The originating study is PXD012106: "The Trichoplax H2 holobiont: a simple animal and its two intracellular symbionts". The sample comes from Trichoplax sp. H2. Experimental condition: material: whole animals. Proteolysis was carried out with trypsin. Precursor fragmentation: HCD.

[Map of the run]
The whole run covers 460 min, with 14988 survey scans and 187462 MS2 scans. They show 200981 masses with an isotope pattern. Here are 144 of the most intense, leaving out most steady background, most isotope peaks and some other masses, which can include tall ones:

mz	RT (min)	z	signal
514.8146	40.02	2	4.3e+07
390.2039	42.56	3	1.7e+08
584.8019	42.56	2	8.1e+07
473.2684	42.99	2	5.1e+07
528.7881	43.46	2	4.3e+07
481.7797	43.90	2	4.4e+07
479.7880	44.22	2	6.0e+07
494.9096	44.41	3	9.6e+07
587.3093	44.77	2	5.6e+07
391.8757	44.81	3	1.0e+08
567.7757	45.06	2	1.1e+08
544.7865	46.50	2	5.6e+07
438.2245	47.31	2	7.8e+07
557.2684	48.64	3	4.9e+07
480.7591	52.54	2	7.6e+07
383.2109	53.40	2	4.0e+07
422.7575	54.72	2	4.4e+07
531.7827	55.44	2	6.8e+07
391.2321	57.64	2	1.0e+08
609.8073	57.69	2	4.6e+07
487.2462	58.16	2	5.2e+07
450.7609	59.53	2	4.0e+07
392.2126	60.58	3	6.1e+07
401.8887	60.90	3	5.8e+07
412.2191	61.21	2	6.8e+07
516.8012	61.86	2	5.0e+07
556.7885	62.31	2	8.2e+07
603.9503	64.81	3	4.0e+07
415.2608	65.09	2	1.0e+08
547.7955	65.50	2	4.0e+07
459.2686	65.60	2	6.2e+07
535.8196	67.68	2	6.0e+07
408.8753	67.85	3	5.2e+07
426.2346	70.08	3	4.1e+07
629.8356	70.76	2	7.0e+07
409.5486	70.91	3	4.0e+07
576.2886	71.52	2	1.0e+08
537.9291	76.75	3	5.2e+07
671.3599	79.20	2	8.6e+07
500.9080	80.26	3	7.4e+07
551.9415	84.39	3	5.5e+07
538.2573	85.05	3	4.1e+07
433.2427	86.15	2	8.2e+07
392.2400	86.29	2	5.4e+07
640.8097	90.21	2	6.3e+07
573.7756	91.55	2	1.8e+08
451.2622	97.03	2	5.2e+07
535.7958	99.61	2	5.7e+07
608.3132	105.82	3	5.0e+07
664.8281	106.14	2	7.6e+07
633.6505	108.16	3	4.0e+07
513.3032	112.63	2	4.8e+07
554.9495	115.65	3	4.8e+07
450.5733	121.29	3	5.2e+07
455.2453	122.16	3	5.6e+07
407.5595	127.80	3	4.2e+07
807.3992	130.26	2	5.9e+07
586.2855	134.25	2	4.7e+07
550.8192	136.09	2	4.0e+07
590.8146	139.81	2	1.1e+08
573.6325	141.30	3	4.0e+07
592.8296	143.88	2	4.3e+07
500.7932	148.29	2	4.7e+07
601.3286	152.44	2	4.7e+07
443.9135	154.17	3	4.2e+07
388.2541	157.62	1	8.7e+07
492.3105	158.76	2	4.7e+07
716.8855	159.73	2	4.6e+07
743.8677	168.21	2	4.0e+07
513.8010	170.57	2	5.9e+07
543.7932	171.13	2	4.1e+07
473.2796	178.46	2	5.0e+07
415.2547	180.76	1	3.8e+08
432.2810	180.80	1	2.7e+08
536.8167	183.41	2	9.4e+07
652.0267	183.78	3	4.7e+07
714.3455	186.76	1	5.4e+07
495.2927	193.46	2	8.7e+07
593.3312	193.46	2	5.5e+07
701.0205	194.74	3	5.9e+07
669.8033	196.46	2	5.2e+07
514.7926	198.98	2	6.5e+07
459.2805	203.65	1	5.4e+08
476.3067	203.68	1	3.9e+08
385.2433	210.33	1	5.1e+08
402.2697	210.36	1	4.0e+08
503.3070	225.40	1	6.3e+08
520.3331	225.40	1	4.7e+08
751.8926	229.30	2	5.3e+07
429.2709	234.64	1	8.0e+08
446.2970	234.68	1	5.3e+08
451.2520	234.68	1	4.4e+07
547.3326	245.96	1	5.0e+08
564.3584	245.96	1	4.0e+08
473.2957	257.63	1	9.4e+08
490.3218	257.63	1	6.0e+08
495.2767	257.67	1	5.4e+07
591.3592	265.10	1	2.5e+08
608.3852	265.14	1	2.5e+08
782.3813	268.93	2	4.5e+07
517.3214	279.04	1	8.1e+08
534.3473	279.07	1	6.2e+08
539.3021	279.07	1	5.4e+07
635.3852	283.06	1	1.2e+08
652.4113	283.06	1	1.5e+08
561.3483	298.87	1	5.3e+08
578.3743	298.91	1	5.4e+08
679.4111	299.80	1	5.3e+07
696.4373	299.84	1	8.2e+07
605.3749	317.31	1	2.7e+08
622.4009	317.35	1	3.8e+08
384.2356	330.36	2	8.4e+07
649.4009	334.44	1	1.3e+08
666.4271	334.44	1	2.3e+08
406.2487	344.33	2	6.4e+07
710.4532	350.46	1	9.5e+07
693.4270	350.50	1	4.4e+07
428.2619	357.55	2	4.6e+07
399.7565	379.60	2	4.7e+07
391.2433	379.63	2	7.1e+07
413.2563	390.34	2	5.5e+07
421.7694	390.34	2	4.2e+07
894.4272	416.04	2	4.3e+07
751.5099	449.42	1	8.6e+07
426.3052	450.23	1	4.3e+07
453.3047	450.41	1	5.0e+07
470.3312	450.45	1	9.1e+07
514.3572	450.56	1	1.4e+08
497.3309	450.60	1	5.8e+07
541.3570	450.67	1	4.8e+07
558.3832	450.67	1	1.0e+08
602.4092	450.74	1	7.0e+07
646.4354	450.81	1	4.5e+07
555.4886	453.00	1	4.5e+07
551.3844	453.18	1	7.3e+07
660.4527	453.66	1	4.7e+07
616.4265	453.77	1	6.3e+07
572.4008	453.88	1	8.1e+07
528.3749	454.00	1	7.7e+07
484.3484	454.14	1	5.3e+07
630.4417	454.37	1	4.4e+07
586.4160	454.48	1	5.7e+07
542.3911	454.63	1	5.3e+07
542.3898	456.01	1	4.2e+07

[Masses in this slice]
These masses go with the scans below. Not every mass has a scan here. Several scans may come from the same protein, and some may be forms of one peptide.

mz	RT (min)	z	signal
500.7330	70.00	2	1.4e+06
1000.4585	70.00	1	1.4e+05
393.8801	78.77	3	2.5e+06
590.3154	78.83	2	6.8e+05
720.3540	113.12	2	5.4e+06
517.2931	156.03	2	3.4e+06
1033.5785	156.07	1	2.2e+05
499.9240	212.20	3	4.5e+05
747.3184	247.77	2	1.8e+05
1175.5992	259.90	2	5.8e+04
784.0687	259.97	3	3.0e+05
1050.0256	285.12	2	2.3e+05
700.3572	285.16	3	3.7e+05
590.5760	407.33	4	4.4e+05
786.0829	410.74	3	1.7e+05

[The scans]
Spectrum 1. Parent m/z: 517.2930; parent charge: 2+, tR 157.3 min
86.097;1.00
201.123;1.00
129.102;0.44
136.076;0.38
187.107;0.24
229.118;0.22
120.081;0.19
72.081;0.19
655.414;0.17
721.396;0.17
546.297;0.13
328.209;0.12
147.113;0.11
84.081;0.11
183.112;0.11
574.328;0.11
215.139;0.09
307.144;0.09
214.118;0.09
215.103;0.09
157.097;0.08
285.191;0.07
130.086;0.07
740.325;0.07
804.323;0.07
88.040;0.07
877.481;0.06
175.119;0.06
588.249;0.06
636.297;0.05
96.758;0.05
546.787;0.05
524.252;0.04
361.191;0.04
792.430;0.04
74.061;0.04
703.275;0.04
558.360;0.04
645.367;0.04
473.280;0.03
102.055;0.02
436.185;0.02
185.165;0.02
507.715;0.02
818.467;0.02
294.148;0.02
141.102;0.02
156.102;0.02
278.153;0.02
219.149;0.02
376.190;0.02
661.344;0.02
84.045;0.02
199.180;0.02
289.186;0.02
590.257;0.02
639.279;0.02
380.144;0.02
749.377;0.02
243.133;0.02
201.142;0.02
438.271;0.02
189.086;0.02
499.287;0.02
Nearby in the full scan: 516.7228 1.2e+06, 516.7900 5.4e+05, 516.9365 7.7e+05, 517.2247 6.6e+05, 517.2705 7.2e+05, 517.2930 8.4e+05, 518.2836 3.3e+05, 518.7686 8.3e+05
Ranked matches:
  GVGVFTAINR, very high, 99%
Source protein: Choline/carnitine acyltransferase domain-containing protein (TRIADDRAFT_21352, B3RPE6, Trichoplax adhaerens)
Labelled peaks:
imm. L/I	86.097
a2	129.102
imm. F	120.081
imm. V	72.081
y6	721.396
y5	574.328
b3	214.118
b2	157.097
y8	877.481
y1	175.119
imm. T	74.061
y4	473.280
Further peaks fit a co-eluting peptide: EIFVGISNR/2 at m/z 517.79, with b2 243.133, y3 376.190, y5 546.297, y6 645.367, y7 792.430

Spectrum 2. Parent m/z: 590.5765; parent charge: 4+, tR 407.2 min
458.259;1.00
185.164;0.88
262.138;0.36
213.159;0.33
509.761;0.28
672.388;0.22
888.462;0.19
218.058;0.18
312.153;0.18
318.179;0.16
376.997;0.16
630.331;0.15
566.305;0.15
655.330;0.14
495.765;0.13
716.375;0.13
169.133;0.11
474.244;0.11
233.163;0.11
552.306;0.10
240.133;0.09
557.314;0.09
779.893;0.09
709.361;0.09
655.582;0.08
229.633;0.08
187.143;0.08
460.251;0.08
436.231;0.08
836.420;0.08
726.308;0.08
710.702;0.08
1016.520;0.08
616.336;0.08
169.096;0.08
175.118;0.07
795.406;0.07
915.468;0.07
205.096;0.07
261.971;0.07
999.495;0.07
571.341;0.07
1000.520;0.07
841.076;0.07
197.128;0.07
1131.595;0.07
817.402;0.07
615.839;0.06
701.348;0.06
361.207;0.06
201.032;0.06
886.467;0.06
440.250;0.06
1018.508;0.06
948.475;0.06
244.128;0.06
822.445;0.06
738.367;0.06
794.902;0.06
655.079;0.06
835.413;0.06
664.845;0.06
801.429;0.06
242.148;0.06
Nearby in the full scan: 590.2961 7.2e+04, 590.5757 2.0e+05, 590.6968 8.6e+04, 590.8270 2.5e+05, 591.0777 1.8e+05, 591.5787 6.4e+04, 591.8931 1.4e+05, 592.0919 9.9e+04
Ranked matches:
  VLFGILQHNHAIQSETLPVDK, very high, 99%
Source protein: Choline/carnitine acyltransferase domain-containing protein (TRIADDRAFT_21352, B3RPE6, Trichoplax adhaerens)
Labelled peaks:
y4	458.259
a2	185.164
y2	262.138
b2	213.159
y6	672.388
y8	888.462
internal-PVD	312.153
internal-LFG	318.179
y19³⁺	716.375
internal-PV-CO	169.133
y4²⁺	229.633
internal-NHAI	436.231
y9	1016.520
b11²⁺ isotope	616.336
y14²⁺ isotope	795.406
y16²⁺	915.468
internal-FG	205.096
y9-NH3	999.495
y5	571.341
y18²⁺	1000.520
internal-PV	197.128
b11²⁺	615.839
y3	361.207
y4-H2O	440.250
y2-H2O	244.128
y14²⁺	794.902
y7	801.429
internal-LQ	242.148

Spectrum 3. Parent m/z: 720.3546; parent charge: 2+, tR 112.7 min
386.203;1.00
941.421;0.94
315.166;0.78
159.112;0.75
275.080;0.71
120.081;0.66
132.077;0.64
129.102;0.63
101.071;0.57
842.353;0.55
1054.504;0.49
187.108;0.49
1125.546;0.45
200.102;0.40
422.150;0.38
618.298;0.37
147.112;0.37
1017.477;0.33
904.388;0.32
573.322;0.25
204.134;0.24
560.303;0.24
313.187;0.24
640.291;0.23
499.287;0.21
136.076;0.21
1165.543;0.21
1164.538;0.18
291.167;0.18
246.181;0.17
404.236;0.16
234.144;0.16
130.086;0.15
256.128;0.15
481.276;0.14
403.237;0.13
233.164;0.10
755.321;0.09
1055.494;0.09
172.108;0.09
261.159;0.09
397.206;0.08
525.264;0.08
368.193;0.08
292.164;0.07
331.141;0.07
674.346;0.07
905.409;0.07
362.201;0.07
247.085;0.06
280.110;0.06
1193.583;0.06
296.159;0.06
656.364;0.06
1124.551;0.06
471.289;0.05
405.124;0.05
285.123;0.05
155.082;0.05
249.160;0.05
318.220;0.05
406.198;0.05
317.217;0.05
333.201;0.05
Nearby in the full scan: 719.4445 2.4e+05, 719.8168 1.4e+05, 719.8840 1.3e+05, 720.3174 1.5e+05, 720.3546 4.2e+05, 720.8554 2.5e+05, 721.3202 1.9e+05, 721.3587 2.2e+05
Ranked matches:
  SVQAIVSDDQYSK, very high, 99%
Source protein: Choline/carnitine acyltransferase domain-containing protein (TRIADDRAFT_21352, B3RPE6, Trichoplax adhaerens)
Labelled peaks:
b4	386.203
y8	941.421
b3	315.166
a2	159.112
y1-H2O	129.102
imm. Q	101.071
y7	842.353
y9	1054.504
b2	187.108
y10	1125.546
internal-QA	200.102
y11-H2O²⁺	618.298
y1	147.112
internal-QAI	313.187
y5	640.291
b5	499.287
imm. Y	136.076
y2	234.144
y1-NH3	130.086
b5-H2O	481.276
y6	755.321
internal-QA-CO	172.108
y3	397.206
y4	525.264
b4-H2O	368.193
a5	471.289
Further peaks fit a co-eluting peptide: NC[+57.0215]FIDDNPTASGK/2 at m/z 719.82, with y2 204.134, b2 275.080, y3 291.167, y4 362.201, b3 422.150, y6 560.303, y7 674.346, y10 1017.477

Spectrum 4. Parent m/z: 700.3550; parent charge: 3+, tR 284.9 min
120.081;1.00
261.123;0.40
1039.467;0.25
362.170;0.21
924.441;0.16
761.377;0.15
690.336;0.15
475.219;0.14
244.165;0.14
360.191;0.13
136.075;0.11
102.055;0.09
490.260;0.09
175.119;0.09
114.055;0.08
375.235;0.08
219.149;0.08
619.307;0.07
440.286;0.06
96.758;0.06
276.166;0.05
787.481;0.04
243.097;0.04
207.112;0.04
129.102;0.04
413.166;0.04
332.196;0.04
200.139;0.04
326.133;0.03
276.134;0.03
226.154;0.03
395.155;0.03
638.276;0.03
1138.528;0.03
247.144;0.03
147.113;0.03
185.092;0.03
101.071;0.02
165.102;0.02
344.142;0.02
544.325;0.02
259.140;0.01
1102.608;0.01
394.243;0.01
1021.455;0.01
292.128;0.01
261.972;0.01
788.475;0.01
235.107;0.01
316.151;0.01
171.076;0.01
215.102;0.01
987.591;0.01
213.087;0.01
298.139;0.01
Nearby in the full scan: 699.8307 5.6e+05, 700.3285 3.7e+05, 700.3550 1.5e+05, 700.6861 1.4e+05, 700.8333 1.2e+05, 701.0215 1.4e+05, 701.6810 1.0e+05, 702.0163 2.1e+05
Ranked matches:
  [+42.0106]-AETSFQYQDSLPHLPVPK, very high, 99%
Source protein: Choline/carnitine acyltransferase domain-containing protein (TRIADDRAFT_21352, B3RPE6, Trichoplax adhaerens)
Labelled peaks:
imm. F	120.081
y2	244.165
imm. Y	136.075
imm. E	102.055
b1	114.055
y4	440.286
y7	787.481
b2	243.097
y1-H2O	129.102
b4-H2O	413.166
b3-H2O	326.133
y2-H2O	226.154
y1	147.113
imm. Q	101.071
b3	344.142
internal-PHLPV	544.325
y10	1102.608
y7²⁺	394.243
a3	316.151
a2	215.102
y9	987.591

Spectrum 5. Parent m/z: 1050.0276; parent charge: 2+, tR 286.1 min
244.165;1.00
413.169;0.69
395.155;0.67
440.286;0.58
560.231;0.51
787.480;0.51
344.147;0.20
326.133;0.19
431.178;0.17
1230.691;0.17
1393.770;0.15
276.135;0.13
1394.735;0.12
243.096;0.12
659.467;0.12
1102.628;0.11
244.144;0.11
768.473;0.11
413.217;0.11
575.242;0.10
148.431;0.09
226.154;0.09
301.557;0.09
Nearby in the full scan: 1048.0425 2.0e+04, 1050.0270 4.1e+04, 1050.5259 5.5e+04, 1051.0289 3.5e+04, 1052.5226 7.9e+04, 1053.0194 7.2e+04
The same neutral mass as scan 4, in a different charge state. Recurring here: scan 4's b2, b3, y2, y4, y7 and y10.
Ranked matches:
  [+42.0106]-AETSFQYQDSLPHLPVPK, very high, 99%
Source protein: Choline/carnitine acyltransferase domain-containing protein (TRIADDRAFT_21352, B3RPE6, Trichoplax adhaerens)
Labelled peaks:
y2	244.165
b4-H2O	413.169
y4	440.286
b5-H2O	560.231
y7	787.480
b3	344.147
b3-H2O	326.133
b4	431.178
y11	1230.691
y12	1393.770
internal-FQ	276.135
b2	243.096
y10	1102.628
y2-H2O	226.154

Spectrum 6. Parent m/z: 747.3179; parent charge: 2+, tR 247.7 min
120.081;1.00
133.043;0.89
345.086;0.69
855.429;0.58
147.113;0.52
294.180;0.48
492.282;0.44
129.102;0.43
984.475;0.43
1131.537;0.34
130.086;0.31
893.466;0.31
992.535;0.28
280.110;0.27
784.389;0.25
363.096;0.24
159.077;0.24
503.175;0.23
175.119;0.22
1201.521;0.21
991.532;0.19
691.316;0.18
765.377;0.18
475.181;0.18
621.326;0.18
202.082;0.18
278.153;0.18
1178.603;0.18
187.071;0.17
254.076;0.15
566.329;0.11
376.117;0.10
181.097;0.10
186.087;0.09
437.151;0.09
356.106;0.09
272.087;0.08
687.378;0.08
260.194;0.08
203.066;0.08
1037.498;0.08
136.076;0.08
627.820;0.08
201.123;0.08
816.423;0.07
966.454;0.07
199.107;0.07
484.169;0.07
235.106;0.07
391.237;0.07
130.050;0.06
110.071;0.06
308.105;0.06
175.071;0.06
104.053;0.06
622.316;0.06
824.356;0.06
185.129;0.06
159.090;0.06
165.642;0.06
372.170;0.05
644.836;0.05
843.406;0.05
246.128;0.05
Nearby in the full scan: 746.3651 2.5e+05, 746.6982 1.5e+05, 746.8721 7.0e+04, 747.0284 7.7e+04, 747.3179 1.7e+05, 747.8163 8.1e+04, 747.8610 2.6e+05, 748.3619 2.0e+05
Ranked matches:
  DSC[+57.0215]FEAYTELMK, very high, 99%
Source protein: Choline/carnitine acyltransferase domain-containing protein (TRIADDRAFT_21352, B3RPE6, Trichoplax adhaerens)
Labelled peaks:
imm. F	120.081
imm. C(cam)	133.043
b3-H2O	345.086
y7	855.429
y1	147.113
y1-H2O	129.102
y8	984.475
y9	1131.537
y1-NH3	130.086
internal-C[+57.0215]F-CO	280.110
y6	784.389
b3	363.096
y5	621.326
y2	278.153
internal-C[+57.0215]FE	437.151
b2	203.066
imm. Y	136.076
y8-H2O	966.454
internal-AY	235.106
y3	391.237
internal-C[+57.0215]F	308.105
a2	175.071
imm. M	104.053

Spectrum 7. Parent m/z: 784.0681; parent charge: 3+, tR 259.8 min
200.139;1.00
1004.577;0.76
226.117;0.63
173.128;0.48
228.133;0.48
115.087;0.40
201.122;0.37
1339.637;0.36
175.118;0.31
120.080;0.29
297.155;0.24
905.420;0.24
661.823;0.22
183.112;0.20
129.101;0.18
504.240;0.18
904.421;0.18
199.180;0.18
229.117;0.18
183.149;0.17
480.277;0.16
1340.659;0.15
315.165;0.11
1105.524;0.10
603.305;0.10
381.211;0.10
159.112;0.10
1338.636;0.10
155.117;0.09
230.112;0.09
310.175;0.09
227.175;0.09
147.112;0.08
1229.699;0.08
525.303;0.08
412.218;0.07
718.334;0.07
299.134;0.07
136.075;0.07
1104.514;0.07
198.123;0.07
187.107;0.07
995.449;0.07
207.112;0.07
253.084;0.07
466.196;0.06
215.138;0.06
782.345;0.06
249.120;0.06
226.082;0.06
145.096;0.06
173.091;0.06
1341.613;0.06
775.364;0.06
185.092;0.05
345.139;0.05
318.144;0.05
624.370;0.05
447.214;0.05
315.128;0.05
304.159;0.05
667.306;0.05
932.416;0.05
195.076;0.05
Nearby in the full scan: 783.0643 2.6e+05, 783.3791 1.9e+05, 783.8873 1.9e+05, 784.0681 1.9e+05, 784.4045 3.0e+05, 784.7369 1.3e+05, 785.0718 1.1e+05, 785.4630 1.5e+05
Ranked matches:
  LDSAATFTAENPQPSNLIVAYK, high, 90%
Source protein: Choline/carnitine acyltransferase domain-containing protein (TRIADDRAFT_21352, B3RPE6, Trichoplax adhaerens)
Labelled peaks:
y9	1004.577
a2	201.122
imm. F	120.080
y1-H2O	129.101
b2	229.117
y4	480.277
y3	381.211
internal-SAA	230.112
y2	310.175
y1	147.112
internal-PSNLI	525.303
internal-PSNL	412.218
internal-PSN	299.134
imm. Y	136.075
internal-DSAA	345.139
internal-PSNLIV	624.370
internal-AEN	315.128
Further peaks fit a co-eluting peptide: NISFTVWDVGGQDK/2 at m/z 783.38, with b2 228.133, b3 315.165, y4 447.214, y5 504.240, y6 603.305, y7 718.334

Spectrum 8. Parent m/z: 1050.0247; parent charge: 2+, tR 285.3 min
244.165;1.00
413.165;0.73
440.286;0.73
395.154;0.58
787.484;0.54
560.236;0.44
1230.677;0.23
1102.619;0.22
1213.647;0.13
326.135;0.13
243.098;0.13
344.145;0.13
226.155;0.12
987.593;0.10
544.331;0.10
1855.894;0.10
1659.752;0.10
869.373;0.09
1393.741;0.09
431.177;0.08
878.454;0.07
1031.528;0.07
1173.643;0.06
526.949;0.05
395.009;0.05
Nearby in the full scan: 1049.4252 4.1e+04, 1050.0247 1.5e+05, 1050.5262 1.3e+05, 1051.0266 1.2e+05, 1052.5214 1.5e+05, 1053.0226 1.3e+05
The same precursor as scan 5. Recurring here: that scan's b3, b4, y2, y4, y7, y10, y11 and y12.
Ranked matches:
  [+42.0106]-AETSFQYQDSLPHLPVPK, very high, 99%
Source protein: Choline/carnitine acyltransferase domain-containing protein (TRIADDRAFT_21352, B3RPE6, Trichoplax adhaerens)
Labelled peaks:
y2	244.165
b4-H2O	413.165
y4	440.286
y7	787.484
b5-H2O	560.236
y11	1230.677
y10	1102.619
y11-NH3	1213.647
b3-H2O	326.135
b2	243.098
b3	344.145
y2-H2O	226.155
y9	987.593
b16	1855.894
b14	1659.752
b7	869.373
y12	1393.741
b4	431.177
y15²⁺	878.454

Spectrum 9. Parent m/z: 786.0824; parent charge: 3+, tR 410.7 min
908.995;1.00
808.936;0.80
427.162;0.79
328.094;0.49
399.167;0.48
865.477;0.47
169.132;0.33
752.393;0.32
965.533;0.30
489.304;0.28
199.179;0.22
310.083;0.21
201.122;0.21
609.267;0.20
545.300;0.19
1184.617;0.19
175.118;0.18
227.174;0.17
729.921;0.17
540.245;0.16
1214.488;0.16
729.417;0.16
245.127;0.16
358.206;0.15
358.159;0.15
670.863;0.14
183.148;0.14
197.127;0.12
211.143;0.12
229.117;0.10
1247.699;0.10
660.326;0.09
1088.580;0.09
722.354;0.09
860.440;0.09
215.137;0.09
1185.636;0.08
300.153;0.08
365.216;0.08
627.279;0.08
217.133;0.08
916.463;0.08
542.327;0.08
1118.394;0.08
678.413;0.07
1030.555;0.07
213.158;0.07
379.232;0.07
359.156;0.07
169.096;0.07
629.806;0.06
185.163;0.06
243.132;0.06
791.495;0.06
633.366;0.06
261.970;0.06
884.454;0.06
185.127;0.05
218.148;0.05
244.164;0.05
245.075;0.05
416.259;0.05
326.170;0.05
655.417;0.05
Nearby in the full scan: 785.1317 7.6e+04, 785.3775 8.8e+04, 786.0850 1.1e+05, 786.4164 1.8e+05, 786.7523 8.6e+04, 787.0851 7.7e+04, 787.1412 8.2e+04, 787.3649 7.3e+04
Ranked matches:
  C[+39.9949]SPVLSIIYRPVQTVDEQLR, moderate, 70%
  something unlisted, very low, 30%
Source protein: Choline/carnitine acyltransferase domain-containing protein (TRIADDRAFT_21352, B3RPE6, Trichoplax adhaerens), if the peptide is right
Labelled peaks:
y15²⁺	908.995
y13²⁺	808.936
b4	427.162
b3	328.094
a4	399.167
y14²⁺	865.477
internal-PV-CO	169.132
y12²⁺	752.393
y16²⁺	965.533
internal-II-CO	199.179
b3-H2O	310.083
internal-LS	201.122
b6-H2O	609.267
y4	545.300
y10	1184.617
y1	175.118
internal-II	227.174
b5	540.245
y11²⁺	670.863
internal-PV	197.127
y5	660.326
b7-H2O	722.354
y7	860.440
b6	627.279
internal-VL	213.158
internal-VL-CO	185.163
internal-DE	245.075
y3	416.259

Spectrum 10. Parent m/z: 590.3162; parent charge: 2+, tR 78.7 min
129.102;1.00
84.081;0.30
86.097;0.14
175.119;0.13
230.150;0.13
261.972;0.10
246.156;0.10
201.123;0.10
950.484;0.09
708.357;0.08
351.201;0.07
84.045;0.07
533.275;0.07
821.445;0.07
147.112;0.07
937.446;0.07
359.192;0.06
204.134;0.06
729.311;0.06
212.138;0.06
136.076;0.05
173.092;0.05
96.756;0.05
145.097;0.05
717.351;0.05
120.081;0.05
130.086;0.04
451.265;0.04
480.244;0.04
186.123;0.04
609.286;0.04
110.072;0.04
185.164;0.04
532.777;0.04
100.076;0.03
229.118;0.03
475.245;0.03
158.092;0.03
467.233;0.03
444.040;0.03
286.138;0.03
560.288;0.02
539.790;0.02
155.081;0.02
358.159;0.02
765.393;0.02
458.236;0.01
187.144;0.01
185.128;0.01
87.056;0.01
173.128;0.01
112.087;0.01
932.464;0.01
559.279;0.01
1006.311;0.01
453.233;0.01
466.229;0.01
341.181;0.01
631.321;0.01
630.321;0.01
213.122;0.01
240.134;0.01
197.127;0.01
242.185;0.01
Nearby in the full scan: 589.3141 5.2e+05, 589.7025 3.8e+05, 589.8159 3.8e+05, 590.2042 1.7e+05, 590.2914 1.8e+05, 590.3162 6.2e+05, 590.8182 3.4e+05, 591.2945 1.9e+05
Ranked matches:
  TKEIVEEFGK, very high, 99%
Source protein: Choline/carnitine acyltransferase domain-containing protein (TRIADDRAFT_21352, B3RPE6, Trichoplax adhaerens)
Labelled peaks:
y1-H2O	129.102
imm. K-NH3	84.081
imm. L/I	86.097
b2	230.150
y8	950.484
y6	708.357
y3	351.201
imm. E-H2O	84.045
y7	821.445
y1	147.112
b3	359.192
y2	204.134
b2-H2O	212.138
imm. F	120.081
y1-NH3	130.086
y4	480.244
y2-H2O	186.123
y5	609.286
y8-NH3²⁺	467.233
y9²⁺	539.790
internal-VEE	358.159
y8-H2O	932.464
b3-H2O	341.181
b2-NH3	213.122

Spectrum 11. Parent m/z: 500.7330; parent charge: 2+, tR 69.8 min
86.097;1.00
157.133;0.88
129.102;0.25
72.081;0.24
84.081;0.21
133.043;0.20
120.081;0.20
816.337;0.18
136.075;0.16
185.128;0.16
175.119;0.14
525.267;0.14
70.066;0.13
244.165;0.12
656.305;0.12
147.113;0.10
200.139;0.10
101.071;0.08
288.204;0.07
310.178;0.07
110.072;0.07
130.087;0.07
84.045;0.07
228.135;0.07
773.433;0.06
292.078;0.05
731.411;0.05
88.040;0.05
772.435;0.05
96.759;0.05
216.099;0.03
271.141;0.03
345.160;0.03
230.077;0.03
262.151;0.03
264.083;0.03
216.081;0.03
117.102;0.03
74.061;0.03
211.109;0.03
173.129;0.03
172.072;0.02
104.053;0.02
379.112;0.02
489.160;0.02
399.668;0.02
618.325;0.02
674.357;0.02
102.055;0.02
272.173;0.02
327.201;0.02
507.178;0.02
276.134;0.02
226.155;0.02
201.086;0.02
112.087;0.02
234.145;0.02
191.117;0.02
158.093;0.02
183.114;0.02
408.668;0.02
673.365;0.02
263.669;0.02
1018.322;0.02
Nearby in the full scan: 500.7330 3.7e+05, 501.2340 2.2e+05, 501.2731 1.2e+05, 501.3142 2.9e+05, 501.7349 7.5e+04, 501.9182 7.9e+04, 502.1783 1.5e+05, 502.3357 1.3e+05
Ranked matches:
  AIC[+57.0215]MSQYK, very high, 99%
Source protein: Choline/carnitine acyltransferase domain-containing protein (TRIADDRAFT_21352, B3RPE6, Trichoplax adhaerens)
Labelled peaks:
imm. L/I	86.097
a2	157.133
y1-H2O	129.102
imm. K-NH3	84.081
imm. C(cam)	133.043
y6	816.337
imm. Y	136.075
b2	185.128
y4	525.267
y5	656.305
y1	147.113
imm. Q	101.071
y2	310.178
y1-NH3	130.087
imm. Q-NH3	84.045
internal-C[+57.0215]M	292.078
internal-SQ	216.099
b3	345.160
internal-C[+57.0215]M-CO	264.083
imm. M	104.053
internal-C[+57.0215]MS	379.112
y6-H2O²⁺	399.668
y6²⁺	408.668

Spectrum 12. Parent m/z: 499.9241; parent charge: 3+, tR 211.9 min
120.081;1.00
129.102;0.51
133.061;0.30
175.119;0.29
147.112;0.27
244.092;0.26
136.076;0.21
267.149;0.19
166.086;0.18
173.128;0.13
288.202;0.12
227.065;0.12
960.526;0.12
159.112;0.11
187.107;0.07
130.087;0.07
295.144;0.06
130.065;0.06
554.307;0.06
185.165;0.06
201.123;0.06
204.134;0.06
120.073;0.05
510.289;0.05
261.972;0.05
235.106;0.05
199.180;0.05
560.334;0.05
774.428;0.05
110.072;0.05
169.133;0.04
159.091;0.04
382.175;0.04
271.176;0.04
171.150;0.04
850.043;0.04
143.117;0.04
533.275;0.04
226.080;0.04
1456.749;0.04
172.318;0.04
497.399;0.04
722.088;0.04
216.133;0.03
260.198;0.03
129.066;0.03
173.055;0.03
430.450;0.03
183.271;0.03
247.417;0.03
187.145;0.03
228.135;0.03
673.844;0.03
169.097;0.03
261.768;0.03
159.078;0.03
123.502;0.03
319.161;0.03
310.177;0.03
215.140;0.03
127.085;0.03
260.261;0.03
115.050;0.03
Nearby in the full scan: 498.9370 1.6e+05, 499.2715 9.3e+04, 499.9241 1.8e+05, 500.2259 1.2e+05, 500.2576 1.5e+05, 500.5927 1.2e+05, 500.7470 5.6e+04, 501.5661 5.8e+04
Ranked matches:
  DQFFSVDVIKDGK, very high, 99%
Source protein: Choline/carnitine acyltransferase domain-containing protein (TRIADDRAFT_21352, B3RPE6, Trichoplax adhaerens)
Labelled peaks:
imm. F	120.081
y1-H2O	129.102
y1	147.112
b2	244.092
b2-NH3	227.065
y9	960.526
y2-NH3	187.107
y1-NH3	130.087
y10²⁺	554.307
y2	204.134
y5	560.334
y7	774.428
internal-FFS	382.175
b2-H2O	226.080
y3	319.161

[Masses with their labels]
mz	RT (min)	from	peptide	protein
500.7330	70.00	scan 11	AIC[+57.0215]MSQYK	Choline/carnitine acyltransferase domain-containing protein (B3RPE6)
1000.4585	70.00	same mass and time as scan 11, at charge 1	AIC[+57.0215]MSQYK	Choline/carnitine acyltransferase domain-containing protein (B3RPE6)
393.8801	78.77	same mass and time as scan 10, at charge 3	TKEIVEEFGK	Choline/carnitine acyltransferase domain-containing protein (B3RPE6)
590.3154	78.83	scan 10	TKEIVEEFGK	Choline/carnitine acyltransferase domain-containing protein (B3RPE6)
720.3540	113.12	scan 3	SVQAIVSDDQYSK	Choline/carnitine acyltransferase domain-containing protein (B3RPE6)
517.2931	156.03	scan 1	GVGVFTAINR	Choline/carnitine acyltransferase domain-containing protein (B3RPE6)
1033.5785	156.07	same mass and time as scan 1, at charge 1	GVGVFTAINR	Choline/carnitine acyltransferase domain-containing protein (B3RPE6)
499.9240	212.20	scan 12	DQFFSVDVIKDGK	Choline/carnitine acyltransferase domain-containing protein (B3RPE6)
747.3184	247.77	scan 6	DSC[+57.0215]FEAYTELMK	Choline/carnitine acyltransferase domain-containing protein (B3RPE6)
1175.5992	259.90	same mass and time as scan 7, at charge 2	LDSAATFTAENPQPSNLIVAYK	Choline/carnitine acyltransferase domain-containing protein (B3RPE6)
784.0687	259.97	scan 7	LDSAATFTAENPQPSNLIVAYK	Choline/carnitine acyltransferase domain-containing protein (B3RPE6)
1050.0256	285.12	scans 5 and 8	[+42.0106]-AETSFQYQDSLPHLPVPK	Choline/carnitine acyltransferase domain-containing protein (B3RPE6)
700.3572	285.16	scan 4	[+42.0106]-AETSFQYQDSLPHLPVPK	Choline/carnitine acyltransferase domain-containing protein (B3RPE6)
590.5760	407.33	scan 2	VLFGILQHNHAIQSETLPVDK	Choline/carnitine acyltransferase domain-containing protein (B3RPE6)
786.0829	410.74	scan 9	C[+39.9949]SPVLSIIYRPVQTVDEQLR (uncertain)	Choline/carnitine acyltransferase domain-containing protein (B3RPE6), if the peptide is right

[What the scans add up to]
- Scans 1, 2, 3, 4, 5, 6, 7, 8, 10, 11 and 12: 9 peptides of Choline/carnitine acyltransferase domain-containing protein (TRIADDRAFT_21352, B3RPE6, Trichoplax adhaerens). These scans cover residues 2-19, 30-52, 119-139, 144-151, 164-198 and 222-243 of its 603 residues. Scan 9 may belong here too.